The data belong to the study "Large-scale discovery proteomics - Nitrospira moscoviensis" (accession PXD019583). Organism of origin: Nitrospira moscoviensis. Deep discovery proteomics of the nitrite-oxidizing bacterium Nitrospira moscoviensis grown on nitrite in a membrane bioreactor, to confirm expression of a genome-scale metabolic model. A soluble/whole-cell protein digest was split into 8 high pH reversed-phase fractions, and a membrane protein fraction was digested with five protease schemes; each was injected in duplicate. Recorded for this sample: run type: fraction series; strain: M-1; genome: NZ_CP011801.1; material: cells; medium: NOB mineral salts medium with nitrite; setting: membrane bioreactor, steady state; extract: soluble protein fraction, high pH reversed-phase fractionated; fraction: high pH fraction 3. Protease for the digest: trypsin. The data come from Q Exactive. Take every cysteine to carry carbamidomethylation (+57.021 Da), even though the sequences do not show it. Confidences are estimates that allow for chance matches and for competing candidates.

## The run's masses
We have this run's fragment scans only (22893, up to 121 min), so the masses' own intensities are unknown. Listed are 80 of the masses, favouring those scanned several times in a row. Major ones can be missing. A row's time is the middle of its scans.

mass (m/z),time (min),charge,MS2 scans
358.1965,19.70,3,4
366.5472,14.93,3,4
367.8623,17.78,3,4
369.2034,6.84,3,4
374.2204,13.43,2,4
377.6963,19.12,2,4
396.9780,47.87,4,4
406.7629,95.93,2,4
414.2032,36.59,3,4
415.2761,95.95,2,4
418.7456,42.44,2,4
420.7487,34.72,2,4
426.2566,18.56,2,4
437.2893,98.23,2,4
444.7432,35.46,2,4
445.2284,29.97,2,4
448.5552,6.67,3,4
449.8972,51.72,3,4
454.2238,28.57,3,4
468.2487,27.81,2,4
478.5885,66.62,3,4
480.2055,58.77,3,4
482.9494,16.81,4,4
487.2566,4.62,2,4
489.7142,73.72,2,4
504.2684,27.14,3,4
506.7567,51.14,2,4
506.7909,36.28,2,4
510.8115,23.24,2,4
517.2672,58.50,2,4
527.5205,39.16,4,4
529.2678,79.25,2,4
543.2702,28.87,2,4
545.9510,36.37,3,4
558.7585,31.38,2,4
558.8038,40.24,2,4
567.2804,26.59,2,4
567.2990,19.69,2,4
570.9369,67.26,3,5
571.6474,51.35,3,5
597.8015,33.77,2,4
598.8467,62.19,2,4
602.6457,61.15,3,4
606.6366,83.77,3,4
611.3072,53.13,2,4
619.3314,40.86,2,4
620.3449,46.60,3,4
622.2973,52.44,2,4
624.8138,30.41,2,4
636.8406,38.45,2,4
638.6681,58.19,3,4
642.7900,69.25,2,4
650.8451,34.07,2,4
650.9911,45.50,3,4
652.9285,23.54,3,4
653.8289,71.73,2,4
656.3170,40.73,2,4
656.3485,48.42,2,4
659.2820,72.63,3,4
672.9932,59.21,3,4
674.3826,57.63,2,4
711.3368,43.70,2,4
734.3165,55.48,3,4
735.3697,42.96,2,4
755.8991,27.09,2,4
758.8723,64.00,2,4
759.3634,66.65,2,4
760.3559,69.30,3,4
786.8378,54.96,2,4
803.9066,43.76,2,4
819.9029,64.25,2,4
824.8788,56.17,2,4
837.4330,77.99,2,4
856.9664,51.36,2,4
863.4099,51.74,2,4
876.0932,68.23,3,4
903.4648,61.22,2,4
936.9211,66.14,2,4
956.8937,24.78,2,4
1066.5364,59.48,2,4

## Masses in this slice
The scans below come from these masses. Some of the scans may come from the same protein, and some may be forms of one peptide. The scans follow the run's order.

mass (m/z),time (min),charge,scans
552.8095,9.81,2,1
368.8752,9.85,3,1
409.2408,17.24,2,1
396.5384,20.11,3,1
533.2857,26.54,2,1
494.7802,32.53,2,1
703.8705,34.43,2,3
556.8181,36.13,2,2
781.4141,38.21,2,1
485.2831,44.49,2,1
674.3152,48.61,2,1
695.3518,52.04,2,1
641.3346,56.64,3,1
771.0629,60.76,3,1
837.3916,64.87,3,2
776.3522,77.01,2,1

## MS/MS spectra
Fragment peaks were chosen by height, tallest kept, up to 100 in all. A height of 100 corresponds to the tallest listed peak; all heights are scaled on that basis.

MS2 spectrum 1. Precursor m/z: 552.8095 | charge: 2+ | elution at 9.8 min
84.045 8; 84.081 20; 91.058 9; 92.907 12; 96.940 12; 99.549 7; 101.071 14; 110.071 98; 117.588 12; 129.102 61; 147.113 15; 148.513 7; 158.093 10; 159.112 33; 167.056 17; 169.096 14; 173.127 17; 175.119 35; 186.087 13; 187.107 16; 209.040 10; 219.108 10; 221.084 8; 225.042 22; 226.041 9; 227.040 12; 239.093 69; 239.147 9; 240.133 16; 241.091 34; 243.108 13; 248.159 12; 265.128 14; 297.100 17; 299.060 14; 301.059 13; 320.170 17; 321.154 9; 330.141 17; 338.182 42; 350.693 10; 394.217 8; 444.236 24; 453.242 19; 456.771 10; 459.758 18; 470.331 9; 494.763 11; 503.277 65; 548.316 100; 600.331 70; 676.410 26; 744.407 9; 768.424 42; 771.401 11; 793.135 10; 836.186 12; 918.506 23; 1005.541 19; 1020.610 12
Fragment matches:
175.119 y1 +R
338.182 y2 +Y
548.316 y4 +PL
676.410 y5 +K
918.506 y8 +GGQ
459.758 y8 2+
1005.541 y9 +S
503.277 y9 2+
187.107 b2 +VS
158.093 y1-NH3
320.170 y2-H2O
321.154 y2-NH3
494.763 y9-NH3 2+
169.096 b2-H2O
159.112 a2
243.108 GGQ internal
330.141 SGGQ internal
84.045 immonium Q-NH3
84.081 immonium K-NH3
101.071 immonium Q
Proposed peptides: {"VSGGQKPLYR": "very strong"}

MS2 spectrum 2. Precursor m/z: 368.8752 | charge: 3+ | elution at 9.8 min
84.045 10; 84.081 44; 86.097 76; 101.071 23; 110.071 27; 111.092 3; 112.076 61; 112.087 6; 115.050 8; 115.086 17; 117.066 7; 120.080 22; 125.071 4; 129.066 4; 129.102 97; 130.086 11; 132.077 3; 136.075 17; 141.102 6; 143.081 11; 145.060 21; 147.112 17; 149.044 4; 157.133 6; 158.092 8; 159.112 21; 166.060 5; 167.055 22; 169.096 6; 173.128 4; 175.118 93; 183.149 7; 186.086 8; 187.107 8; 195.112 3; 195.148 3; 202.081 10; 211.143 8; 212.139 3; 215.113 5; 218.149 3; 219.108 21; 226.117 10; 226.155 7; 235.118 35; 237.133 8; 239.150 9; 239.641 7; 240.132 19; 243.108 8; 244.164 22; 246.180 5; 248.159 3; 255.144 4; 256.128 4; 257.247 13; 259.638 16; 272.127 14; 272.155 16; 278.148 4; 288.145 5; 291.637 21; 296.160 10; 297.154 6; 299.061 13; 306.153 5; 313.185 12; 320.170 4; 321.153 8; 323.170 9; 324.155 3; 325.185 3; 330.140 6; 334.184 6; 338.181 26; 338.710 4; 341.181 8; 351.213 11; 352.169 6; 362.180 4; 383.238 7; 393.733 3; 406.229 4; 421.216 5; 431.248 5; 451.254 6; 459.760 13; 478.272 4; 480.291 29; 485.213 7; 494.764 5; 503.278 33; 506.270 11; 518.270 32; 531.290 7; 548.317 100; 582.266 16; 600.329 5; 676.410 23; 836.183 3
The same neutral mass as scan 1, in a different charge state and at about the same time. The peaks in common include scan 1's b2, y1, y2, y4, y5, y8 2+ and y9 2+.
Fragment matches:
175.118 y1 +R
338.181 y2 +Y
548.317 y4 +PL
676.410 y5 +K
338.710 y5 2+
431.248 y7 2+ +GQ
459.760 y8 2+ +G
503.278 y9 2+ +S
187.107 b2 +VS
158.092 y1-NH3
320.170 y2-H2O
321.153 y2-NH3
531.290 y4-NH3
494.764 y9-NH3 2+
169.096 b2-H2O
226.117 b3-H2O
159.112 a2
202.081 SGG internal
243.108 GGQ internal
330.140 SGGQ internal
84.045 immonium Q-NH3
84.081 immonium K-NH3
86.097 immonium L/I
101.071 immonium Q
112.087 immonium R-NH3
136.075 immonium Y
Proposed peptides: {"VSGGQKPLYR": "very strong"}

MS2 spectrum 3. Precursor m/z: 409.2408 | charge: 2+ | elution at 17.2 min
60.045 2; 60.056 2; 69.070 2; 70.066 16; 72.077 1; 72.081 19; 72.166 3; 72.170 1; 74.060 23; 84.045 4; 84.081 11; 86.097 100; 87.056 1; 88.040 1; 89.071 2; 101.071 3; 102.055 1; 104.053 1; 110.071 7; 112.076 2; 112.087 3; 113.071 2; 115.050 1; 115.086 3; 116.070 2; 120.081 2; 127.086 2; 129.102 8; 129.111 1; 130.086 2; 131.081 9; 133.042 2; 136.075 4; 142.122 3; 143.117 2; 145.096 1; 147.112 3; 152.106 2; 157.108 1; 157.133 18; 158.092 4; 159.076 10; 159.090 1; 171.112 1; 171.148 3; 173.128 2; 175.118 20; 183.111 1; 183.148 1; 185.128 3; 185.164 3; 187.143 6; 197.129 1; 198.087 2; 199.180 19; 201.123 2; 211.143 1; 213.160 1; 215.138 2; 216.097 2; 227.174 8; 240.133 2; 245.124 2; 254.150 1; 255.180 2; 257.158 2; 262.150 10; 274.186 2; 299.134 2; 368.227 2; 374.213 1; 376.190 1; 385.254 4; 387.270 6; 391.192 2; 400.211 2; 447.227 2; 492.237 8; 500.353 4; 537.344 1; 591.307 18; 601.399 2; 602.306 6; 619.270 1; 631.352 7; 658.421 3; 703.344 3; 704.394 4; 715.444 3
Fragment matches:
175.118 y1 +R
262.150 y2 +S
391.192 y3 +E
492.237 y4 +T
591.307 y5 +V
704.394 y6 +L
227.174 b2 +IL
157.108 y1-H2O
158.092 y1-NH3
245.124 y2-NH3
199.180 a2
173.128 VT-CO internal
183.111 VT-H2O internal
185.164 LV-CO internal
201.123 VT internal
213.160 LV internal
60.045 immonium S
72.081 immonium V
74.060 immonium T
84.045 immonium E-H2O
86.097 immonium L/I
102.055 immonium E
112.087 immonium R-NH3
Proposed peptides: {"ILVTESR": "very strong"}

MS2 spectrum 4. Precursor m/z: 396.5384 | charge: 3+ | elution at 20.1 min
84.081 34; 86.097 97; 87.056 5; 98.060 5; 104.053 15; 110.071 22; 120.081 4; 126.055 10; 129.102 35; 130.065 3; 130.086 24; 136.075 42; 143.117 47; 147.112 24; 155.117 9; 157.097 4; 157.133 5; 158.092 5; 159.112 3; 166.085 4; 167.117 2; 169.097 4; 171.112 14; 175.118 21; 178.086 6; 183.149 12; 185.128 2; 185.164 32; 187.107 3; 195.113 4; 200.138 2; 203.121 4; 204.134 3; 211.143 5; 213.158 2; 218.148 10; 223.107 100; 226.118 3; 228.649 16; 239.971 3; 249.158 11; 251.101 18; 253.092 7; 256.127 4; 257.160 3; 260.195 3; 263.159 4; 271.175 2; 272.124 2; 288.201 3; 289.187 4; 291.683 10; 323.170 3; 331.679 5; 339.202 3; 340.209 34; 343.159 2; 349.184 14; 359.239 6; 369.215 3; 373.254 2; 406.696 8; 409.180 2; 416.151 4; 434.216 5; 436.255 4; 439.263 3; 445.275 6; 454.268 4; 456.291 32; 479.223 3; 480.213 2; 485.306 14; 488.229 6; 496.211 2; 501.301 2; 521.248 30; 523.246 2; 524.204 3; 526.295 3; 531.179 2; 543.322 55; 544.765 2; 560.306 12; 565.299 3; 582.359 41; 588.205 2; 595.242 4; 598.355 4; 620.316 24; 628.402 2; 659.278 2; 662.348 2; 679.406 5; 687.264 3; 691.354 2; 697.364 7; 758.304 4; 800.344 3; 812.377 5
Fragment matches:
147.112 y1 +K
218.148 y2 +A
289.187 y3 +A
445.275 y5 +GV
560.306 y6 +D
697.364 y7 +H
349.184 y7 2+
812.377 y8 +D
406.696 y8 2+
488.229 y9 2+ +Y
544.765 y10 2+ +L
213.158 b2 +VL
800.344 b7
521.248 b10 2+ +VAA
129.102 y1-H2O
130.086 y1-NH3
200.138 y2-H2O
271.175 y3-H2O
479.223 y9-H2O 2+
185.164 a2
272.124 DGV internal
343.159 DGVA internal
409.180 HDGV internal
531.179 YDHD internal
84.081 immonium K-NH3
86.097 immonium L/I
110.071 immonium H
136.075 immonium Y
Proposed peptides: {"VLYDHDGVAAK": "very strong"}

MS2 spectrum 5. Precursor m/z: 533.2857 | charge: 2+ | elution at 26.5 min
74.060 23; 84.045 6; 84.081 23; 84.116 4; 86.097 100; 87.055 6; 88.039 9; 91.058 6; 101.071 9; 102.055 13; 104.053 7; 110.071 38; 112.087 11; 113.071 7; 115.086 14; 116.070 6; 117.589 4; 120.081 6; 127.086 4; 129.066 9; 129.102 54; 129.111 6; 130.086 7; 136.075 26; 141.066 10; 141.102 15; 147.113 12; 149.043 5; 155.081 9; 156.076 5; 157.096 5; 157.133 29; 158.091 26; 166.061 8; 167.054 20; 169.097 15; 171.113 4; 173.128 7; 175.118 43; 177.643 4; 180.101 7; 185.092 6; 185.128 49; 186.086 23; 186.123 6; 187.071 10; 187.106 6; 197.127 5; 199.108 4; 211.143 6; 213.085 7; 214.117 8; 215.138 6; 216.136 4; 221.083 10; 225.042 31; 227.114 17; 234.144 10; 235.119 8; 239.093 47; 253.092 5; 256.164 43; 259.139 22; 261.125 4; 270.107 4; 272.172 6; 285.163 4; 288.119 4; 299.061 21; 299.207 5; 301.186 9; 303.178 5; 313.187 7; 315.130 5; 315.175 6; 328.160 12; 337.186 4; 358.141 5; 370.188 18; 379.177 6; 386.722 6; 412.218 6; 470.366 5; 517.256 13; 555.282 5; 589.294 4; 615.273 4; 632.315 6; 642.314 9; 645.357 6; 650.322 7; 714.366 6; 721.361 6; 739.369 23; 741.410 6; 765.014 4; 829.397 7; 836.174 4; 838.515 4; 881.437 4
Fragment matches:
227.114 y2 +HA
328.160 y3 +T
555.282 y6 +GGI
642.314 y7 +S
739.369 y8 +P
370.188 y8 2+
881.437 y10 +AA
185.128 b2 +LA
256.164 b3 +A
721.361 y8-H2O
157.133 a2
214.117 AAA internal
412.218 PSGGI internal
74.060 immonium T
86.097 immonium L/I
110.071 immonium H
Proposed peptides: {"LAAAPSGGITHA": "very strong"}

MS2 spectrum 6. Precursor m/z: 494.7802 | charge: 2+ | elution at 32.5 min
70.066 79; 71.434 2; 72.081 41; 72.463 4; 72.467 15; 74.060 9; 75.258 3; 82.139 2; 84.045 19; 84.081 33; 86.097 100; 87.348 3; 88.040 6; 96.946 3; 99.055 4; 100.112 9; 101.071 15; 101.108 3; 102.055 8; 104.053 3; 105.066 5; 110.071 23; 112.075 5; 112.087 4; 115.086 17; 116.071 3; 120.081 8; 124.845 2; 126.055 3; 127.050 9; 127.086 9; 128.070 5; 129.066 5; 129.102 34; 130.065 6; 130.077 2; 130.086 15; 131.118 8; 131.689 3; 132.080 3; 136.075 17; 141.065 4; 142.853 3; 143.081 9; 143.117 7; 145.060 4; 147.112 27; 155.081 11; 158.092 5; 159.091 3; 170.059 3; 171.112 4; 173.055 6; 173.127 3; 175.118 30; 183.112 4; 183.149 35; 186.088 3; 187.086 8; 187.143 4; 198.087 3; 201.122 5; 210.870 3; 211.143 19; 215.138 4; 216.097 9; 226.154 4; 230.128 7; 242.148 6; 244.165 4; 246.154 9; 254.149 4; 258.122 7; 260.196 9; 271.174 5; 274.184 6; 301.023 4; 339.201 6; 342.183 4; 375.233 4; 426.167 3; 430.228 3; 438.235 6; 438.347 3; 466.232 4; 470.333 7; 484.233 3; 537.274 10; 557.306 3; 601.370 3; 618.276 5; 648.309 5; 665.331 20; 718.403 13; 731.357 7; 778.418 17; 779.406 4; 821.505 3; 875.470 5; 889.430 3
Fragment matches:
175.118 y1 +R
466.232 y3 +QY
537.274 y4 +A
665.331 y5 +Q
778.418 y6 +L
875.470 y7 +P
438.235 y7 2+
211.143 b2 +LP
158.092 y1-NH3
648.309 y5-NH3
183.149 a2
339.201 PLQ internal
70.066 immonium P
84.045 immonium Q-NH3
86.097 immonium L/I
101.071 immonium Q
112.087 immonium R-NH3
136.075 immonium Y
Proposed peptides: {"LPLQAQYR": "very strong"}

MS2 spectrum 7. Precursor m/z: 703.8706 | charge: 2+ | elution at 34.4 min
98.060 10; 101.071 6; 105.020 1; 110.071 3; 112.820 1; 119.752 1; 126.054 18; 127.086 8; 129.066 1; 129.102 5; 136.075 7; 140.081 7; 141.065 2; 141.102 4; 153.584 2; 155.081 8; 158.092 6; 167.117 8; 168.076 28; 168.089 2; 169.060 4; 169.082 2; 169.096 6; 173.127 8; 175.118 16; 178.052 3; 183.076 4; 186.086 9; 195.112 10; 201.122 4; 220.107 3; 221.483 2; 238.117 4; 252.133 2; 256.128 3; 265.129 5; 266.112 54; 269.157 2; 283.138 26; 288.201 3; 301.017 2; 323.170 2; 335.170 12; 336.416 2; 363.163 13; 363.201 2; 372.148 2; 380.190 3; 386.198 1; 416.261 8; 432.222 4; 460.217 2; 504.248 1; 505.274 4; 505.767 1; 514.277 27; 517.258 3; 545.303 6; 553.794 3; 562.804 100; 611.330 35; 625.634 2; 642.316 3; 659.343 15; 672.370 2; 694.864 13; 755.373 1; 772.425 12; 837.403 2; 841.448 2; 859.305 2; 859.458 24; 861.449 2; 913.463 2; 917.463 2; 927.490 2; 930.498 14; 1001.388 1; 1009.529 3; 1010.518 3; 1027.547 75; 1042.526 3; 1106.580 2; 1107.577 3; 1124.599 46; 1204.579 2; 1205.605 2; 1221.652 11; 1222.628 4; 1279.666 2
Fragment matches:
175.118 y1 +R
288.201 y2 +I
416.261 y3 +Q
545.303 y4 +E
659.343 y5 +N
772.425 y6 +I
859.458 y7 +S
930.498 y8 +A
1027.547 y9 +P
514.277 y9 2+
1124.599 y10 +P
562.804 y10 2+
1221.652 y11 +P
611.330 y11 2+
186.086 b2 +QG
283.138 b3 +P
380.190 b4 +P
642.316 y5-NH3
841.448 y7-H2O
913.463 y8-NH3
1009.529 y9-H2O
1010.518 y9-NH3
505.274 y9-H2O 2+
505.767 y9-NH3 2+
1106.580 y10-H2O
1107.577 y10-NH3
553.794 y10-H2O 2+
168.076 b2-H2O
169.060 b2-NH3
265.129 b3-H2O
266.112 b3-NH3
363.163 b4-NH3
460.217 b5-NH3
101.071 a1
158.092 a2
694.864 precursor-H2O 2+
127.086 GP-CO internal
141.102 PA-CO internal
155.081 GP internal
167.117 PP-CO internal
169.096 PA internal
173.127 SI-CO internal
195.112 PP internal
201.122 SI internal
238.117 PAS-H2O internal
252.133 GPP internal
256.128 PAS internal
363.201 PPPA internal
372.148 NEQ internal
386.198 ASIN internal
Proposed peptides: {"QGPPPASINEQIR": "very strong"}

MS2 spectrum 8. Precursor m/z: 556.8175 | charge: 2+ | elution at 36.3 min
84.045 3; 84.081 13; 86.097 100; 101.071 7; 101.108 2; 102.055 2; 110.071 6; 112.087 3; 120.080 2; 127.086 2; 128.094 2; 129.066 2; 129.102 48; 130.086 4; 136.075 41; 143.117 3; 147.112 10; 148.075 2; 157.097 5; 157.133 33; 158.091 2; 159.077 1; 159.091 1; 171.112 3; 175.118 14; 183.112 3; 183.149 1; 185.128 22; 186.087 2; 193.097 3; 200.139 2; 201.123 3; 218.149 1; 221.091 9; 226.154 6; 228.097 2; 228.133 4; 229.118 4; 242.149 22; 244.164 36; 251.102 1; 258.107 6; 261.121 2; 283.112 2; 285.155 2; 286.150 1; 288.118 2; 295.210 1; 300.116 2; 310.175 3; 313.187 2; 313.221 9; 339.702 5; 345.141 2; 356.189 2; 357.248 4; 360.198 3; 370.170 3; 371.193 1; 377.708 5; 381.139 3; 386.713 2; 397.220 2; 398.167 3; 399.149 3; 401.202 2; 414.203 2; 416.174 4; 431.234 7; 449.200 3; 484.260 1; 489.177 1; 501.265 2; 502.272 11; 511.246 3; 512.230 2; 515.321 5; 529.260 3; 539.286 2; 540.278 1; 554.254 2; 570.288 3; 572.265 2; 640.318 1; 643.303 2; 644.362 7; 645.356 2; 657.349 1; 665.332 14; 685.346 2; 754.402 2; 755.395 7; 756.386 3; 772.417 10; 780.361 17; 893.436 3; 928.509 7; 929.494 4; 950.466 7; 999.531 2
Fragment matches:
147.112 y1 +K
244.164 y2 +P
357.248 y3 +L
515.321 y5 +SA
644.362 y6 +E
772.417 y7 +Q
386.713 y7 2+
928.509 y9 +GV
185.128 b2 +LA
242.149 b3 +G
685.346 b7
756.386 b8 +A
129.102 y1-H2O
130.086 y1-NH3
226.154 y2-H2O
754.402 y7-H2O
755.395 y7-NH3
377.708 y7-H2O 2+
157.133 a2
129.066 AG internal
157.097 GV internal
159.077 SA internal
200.139 VQ-CO internal
228.133 VQ internal
258.107 QE internal
285.155 GVQ internal
288.118 ESA internal
345.141 QES internal
356.189 AGVQ internal
401.202 ESAL internal
416.174 QESA internal
84.045 immonium E-H2O
84.081 immonium K-NH3
86.097 immonium L/I
101.071 immonium Q
101.108 immonium K
102.055 immonium E
Proposed peptides: {"LAGVQESALPK": "very strong"}
Another precursor seems to contribute: YGIDYAAGQR, 2+, precursor 557.27. Ions: y1 175.118, b2 221.091, y3 360.198, y4 431.234, b4 449.200, y5 502.272, y6 665.332, y7 780.361, y9 950.466

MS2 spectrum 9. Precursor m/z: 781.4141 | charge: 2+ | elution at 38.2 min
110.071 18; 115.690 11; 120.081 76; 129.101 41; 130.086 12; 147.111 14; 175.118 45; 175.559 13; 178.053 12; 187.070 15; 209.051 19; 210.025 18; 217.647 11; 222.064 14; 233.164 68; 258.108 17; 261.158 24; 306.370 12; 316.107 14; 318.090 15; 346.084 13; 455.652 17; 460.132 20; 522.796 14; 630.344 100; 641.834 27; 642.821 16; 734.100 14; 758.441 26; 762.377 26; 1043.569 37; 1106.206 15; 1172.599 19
Fragment matches:
147.111 y1 +K
630.344 y6
758.441 y7 +K
1043.569 y10 +GEV
1172.599 y11 +E
261.158 b2 +FL
129.101 y1-H2O
130.086 y1-NH3
641.834 y12-H2O 2+
233.164 a2
187.070 EG internal
258.108 QE internal
120.081 immonium F
Proposed peptides: {"FLQEGEVKPLGSEK isolated at M+1": "strong"}

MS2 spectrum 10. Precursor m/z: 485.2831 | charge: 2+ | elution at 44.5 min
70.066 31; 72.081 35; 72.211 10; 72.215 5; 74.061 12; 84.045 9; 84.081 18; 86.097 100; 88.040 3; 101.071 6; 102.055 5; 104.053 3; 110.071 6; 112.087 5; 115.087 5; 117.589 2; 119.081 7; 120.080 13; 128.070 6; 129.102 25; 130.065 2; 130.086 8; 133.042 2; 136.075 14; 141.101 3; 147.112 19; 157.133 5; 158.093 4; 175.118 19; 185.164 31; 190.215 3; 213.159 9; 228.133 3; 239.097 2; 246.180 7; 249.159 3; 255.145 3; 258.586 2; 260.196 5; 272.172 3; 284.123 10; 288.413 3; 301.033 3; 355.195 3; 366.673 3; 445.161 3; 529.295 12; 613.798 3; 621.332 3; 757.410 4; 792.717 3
Fragment matches:
147.112 y1 +K
246.180 y2 +V
529.295 y5 +PAD
757.410 y7 +LD
213.159 b2 +LV
129.102 y1-H2O
130.086 y1-NH3
185.164 a2
284.123 DPA internal
70.066 immonium P
72.081 immonium V
84.081 immonium K-NH3
86.097 immonium L/I
88.040 immonium D
Proposed peptides: {"LVLDPADVK": "strong"}

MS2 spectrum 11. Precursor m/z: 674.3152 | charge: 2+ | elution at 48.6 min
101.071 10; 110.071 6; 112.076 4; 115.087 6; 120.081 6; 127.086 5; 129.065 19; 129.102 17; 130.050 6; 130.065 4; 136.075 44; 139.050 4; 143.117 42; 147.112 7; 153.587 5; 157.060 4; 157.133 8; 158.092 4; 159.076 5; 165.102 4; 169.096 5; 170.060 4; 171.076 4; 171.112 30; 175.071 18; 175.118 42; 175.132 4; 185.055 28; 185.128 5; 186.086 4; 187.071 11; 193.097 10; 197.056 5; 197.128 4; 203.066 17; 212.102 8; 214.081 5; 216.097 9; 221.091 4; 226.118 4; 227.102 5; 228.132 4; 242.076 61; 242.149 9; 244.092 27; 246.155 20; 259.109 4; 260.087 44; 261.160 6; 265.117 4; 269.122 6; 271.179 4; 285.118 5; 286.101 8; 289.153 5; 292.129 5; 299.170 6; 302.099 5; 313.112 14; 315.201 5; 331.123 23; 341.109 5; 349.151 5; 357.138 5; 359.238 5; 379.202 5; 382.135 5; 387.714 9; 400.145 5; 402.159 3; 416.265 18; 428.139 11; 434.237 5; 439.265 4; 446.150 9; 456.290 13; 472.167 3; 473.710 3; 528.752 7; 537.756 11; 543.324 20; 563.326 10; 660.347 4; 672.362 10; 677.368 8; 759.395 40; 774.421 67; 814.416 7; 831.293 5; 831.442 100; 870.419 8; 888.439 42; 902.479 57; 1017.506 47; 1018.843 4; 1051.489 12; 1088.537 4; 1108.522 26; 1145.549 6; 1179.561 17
Fragment matches:
175.118 y1 +R
246.155 y2 +A
359.238 y3 +L
416.265 y4 +G
563.326 y5 +F
677.368 y6 +N
774.421 y7 +P
387.714 y7 2+
831.442 y8 +G
902.479 y9 +A
1017.506 y10 +D
1088.537 y11 +A
203.066 b2 +DS
260.087 b3 +G
331.123 b4 +A
446.150 b5 +D
158.092 y1-NH3
660.347 y6-NH3
379.202 y7-NH3 2+
814.416 y8-NH3
185.055 b2-H2O
242.076 b3-H2O
313.112 b4-H2O
428.139 b5-H2O
175.071 a2
101.071 GA-CO internal
129.065 GA internal
143.117 GL-CO internal
157.133 LA-CO internal
159.076 AD-CO internal
171.112 GL internal
185.128 LA internal
187.071 AD internal
212.102 PN internal
216.097 SGA internal
226.118 AGP internal
242.149 GLA internal
244.092 GAD internal
269.122 GPN internal
120.081 immonium F
Proposed peptides: {"DSGADAGPNFGLAR": "very strong"}

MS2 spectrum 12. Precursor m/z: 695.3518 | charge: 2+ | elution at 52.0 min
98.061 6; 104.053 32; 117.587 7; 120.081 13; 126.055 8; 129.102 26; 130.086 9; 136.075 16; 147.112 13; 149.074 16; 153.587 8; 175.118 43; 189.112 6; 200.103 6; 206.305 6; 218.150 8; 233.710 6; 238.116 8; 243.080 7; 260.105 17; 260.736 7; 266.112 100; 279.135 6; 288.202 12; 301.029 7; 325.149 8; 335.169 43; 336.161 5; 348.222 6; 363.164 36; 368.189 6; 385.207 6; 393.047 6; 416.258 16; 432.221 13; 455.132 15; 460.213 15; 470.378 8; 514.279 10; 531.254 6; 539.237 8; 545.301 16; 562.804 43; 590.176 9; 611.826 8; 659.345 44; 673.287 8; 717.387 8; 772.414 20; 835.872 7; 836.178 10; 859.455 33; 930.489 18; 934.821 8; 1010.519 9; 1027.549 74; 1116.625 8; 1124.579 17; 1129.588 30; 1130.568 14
Compared with scan 7, this peptide measures about 17.04 Da lighter. Shared peaks include that scan's y3, y4, y5, y7, y8, y9, y9 2+ and y10 2+.
Fragment matches:
175.118 y1 +R
288.202 y2 +I
416.258 y3 +Q
545.301 y4 +E
659.345 y5 +N
859.455 y7 +SI
930.489 y8 +A
1027.549 y9 +P
514.279 y9 2+
562.804 y10 2+ +P
266.112 b3 +[Gln->pyro-Glu]-QGP
363.164 b4 +P
460.213 b5 +P
531.254 b6 +A
1010.519 y9-NH3
238.116 a3
335.169 a4
432.221 a5
Proposed peptides: {"[Gln->pyro-Glu]-QGPPPASINEQIR": "strong"}

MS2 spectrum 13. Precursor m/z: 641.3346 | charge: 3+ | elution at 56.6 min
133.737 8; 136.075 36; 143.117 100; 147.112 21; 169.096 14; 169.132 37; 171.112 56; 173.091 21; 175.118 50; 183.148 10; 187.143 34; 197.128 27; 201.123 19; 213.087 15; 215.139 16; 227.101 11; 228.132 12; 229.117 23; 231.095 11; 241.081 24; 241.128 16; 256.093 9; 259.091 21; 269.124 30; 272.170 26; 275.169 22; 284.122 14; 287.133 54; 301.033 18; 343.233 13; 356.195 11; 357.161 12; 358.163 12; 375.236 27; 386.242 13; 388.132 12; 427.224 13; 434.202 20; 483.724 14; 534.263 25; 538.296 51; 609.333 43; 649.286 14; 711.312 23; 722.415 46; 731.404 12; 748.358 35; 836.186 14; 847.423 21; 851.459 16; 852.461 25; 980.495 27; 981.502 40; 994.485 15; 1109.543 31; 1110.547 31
Fragment matches:
175.118 y1 +R
375.236 y3 +SL
538.296 y4 +Y
609.333 y5 +A
722.415 y6 +L
851.459 y7 +E
980.495 y8 +E
1109.543 y9 +E
388.132 EEE internal
136.075 immonium Y
852.461 y7 isotope
981.502 y8 isotope
1110.547 y9 isotope
Proposed peptides: {"YRGHKAVEEELAYSLR isolated at M+1": "very strong"}

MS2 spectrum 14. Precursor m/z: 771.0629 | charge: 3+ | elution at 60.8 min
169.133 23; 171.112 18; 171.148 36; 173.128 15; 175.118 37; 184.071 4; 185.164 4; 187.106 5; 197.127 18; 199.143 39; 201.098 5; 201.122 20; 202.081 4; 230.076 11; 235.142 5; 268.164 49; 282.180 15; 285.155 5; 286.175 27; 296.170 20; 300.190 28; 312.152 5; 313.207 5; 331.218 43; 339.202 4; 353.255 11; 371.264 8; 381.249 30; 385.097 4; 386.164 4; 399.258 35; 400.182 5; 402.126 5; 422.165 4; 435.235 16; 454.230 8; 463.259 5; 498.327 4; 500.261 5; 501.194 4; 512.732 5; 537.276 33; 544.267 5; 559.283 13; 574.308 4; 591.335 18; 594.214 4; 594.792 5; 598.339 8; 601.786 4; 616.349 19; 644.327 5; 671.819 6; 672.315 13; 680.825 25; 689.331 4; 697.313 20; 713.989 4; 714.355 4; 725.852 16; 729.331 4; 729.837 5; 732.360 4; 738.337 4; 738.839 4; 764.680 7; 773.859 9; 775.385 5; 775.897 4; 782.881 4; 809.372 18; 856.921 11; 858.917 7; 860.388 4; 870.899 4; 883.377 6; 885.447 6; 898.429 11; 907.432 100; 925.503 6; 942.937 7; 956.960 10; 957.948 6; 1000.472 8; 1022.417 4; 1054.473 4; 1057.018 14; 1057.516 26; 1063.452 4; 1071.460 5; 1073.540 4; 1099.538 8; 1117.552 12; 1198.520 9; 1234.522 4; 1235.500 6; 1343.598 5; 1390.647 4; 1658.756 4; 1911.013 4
Fragment matches:
175.118 y1 +R
331.218 y2 +R
616.349 y5 +VAD
1117.552 y10
559.283 y10 2+
680.825 y12 2+ +QD
738.337 y13 2+ +D
773.859 y14 2+ +A
809.372 y15 2+ +A
907.432 y17 2+ +PV
956.960 y18 2+ +V
1057.018 y20 2+ +SL
199.143 b2 +VV
286.175 b3 +S
399.258 b4 +L
498.327 b5 +V
313.207 y2-H2O
500.261 y4-NH3
598.339 y5-H2O
714.355 y6-NH3
1099.538 y10-H2O
671.819 y12-H2O 2+
672.315 y12-NH3 2+
729.331 y13-H2O 2+
898.429 y17-H2O 2+
268.164 b3-H2O
381.249 b4-H2O
171.148 a2
371.264 a4
169.133 VP-CO internal
171.112 VA internal
173.128 SL-CO internal
187.106 VS internal
197.127 VP internal
201.122 SL internal
282.180 VSL-H2O internal
300.190 VSL internal
339.202 PVAA internal
386.164 AADQ internal
454.230 PVAAD internal
729.837 y13-H2O 2+ isotope
738.839 y13 2+ isotope
1057.516 y20 2+ isotope
Proposed peptides: {"VVSLVPVAADQDGETVDVADRR": "very strong"}

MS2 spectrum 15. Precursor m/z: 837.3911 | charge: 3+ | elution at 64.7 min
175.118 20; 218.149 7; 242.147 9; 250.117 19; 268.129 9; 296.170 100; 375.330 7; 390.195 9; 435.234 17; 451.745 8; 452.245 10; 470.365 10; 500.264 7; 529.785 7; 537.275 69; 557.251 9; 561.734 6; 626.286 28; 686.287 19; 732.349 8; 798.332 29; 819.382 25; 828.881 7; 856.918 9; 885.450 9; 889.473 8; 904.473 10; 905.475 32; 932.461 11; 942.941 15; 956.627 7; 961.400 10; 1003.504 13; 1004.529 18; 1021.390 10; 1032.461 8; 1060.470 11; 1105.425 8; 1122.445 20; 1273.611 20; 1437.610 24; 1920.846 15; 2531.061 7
Fragment matches:
218.149 y2 +AK
390.195 y4 +GD
732.349 y7 +DLN
819.382 y8 +S
932.461 y9 +L
1003.504 y10 +A
557.251 b5
686.287 b6 +E
1021.390 b9 +YGD
1122.445 b10 +T
561.734 b10 2+
1060.470 b20 2+
1273.611 y13-NH3
1105.425 b10-NH3
Proposed peptides: {"HGAQYEYGDTPTSVALSDLNGDAK isolated at M+1": "strong"}

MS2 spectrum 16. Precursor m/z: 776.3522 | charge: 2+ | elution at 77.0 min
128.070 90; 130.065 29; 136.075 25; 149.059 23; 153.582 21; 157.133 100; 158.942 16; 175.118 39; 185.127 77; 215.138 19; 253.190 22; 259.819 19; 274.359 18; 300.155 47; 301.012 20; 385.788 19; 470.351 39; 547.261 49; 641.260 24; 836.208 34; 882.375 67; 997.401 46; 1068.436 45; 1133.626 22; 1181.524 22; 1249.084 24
Fragment matches:
175.118 y1 +R
547.261 y4 +GWE
882.375 y7 +GYD
997.401 y8 +D
1068.436 y9 +A
1181.524 y10 +L
185.127 b2 +AL
157.133 a2
300.155 LAD internal
136.075 immonium Y
Proposed peptides: {"ALADLADGYDGWER": "very strong"}

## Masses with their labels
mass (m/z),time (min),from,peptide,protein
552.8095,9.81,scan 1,VSGGQKPLYR,Csm6 6H domain-containing protein (A0A0K2GJ71)
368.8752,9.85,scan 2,VSGGQKPLYR,Csm6 6H domain-containing protein (A0A0K2GJ71)
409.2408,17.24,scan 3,ILVTESR,hoxA
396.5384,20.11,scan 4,VLYDHDGVAAK,Polymerase nucleotidyl transferase domain-containing protein (A0A0K2GAX1)
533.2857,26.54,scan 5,LAAAPSGGITHA,hoxA
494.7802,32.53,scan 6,LPLQAQYR,Csm6 6H domain-containing protein (A0A0K2GJ71)
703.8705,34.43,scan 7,QGPPPASINEQIR,Polymerase nucleotidyl transferase domain-containing protein (A0A0K2GAX1)
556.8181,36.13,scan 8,LAGVQESALPK,Csm6 6H domain-containing protein (A0A0K2GJ71)
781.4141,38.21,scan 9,FLQEGEVKPLGSEK isolated at M+1,hoxA
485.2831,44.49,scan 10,LVLDPADVK,Csm6 6H domain-containing protein (A0A0K2GJ71)
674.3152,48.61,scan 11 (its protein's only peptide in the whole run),DSGADAGPNFGLAR,VCBS repeat-containing protein (A0A0K2G745) (rests on one peptide)
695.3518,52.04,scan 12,[Gln->pyro-Glu]-QGPPPASINEQIR,Polymerase nucleotidyl transferase domain-containing protein (A0A0K2GAX1)
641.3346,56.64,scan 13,YRGHKAVEEELAYSLR isolated at M+1,Polymerase nucleotidyl transferase domain-containing protein (A0A0K2GAX1)
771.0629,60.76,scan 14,VVSLVPVAADQDGETVDVADRR,Csm6 6H domain-containing protein (A0A0K2GJ71)
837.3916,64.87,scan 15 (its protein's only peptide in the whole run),HGAQYEYGDTPTSVALSDLNGDAK isolated at M+1,VCBS repeat-containing protein (A0A0K2G745) (rests on one peptide)
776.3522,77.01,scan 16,ALADLADGYDGWER,Csm6 6H domain-containing protein (A0A0K2GJ71)

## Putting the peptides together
- Scans 1, 2, 6, 8, 10, 14 and 16: 6 peptides of Csm6 6H domain-containing protein (NITMOv2_4618, A0A0K2GJ71). These scans cover residues 122-143, 186-209, 255-263, 341-348 and 402-412 of its 418 residues.
- Scans 3, 5 and 9: 3 peptides of Hydrogenase transcriptional regulatory protein (hoxA, A0A088N9I8). These scans cover residues 81-87, 280-293 and 479-490 of its 490 residues.
- Scans 4, 7, 12 and 13: 3 peptides of Polymerase nucleotidyl transferase domain-containing protein (NITMOv2_1696, A0A0K2GAX1). These scans cover residues 102-117, 127-137 and 148-160 of its 260 residues.
- Scans 11 and 15: 2 peptides of VCBS repeat-containing protein (NITMOv2_0365, A0A0K2G745). These scans cover residues 204-227 and 307-320 of its 423 residues.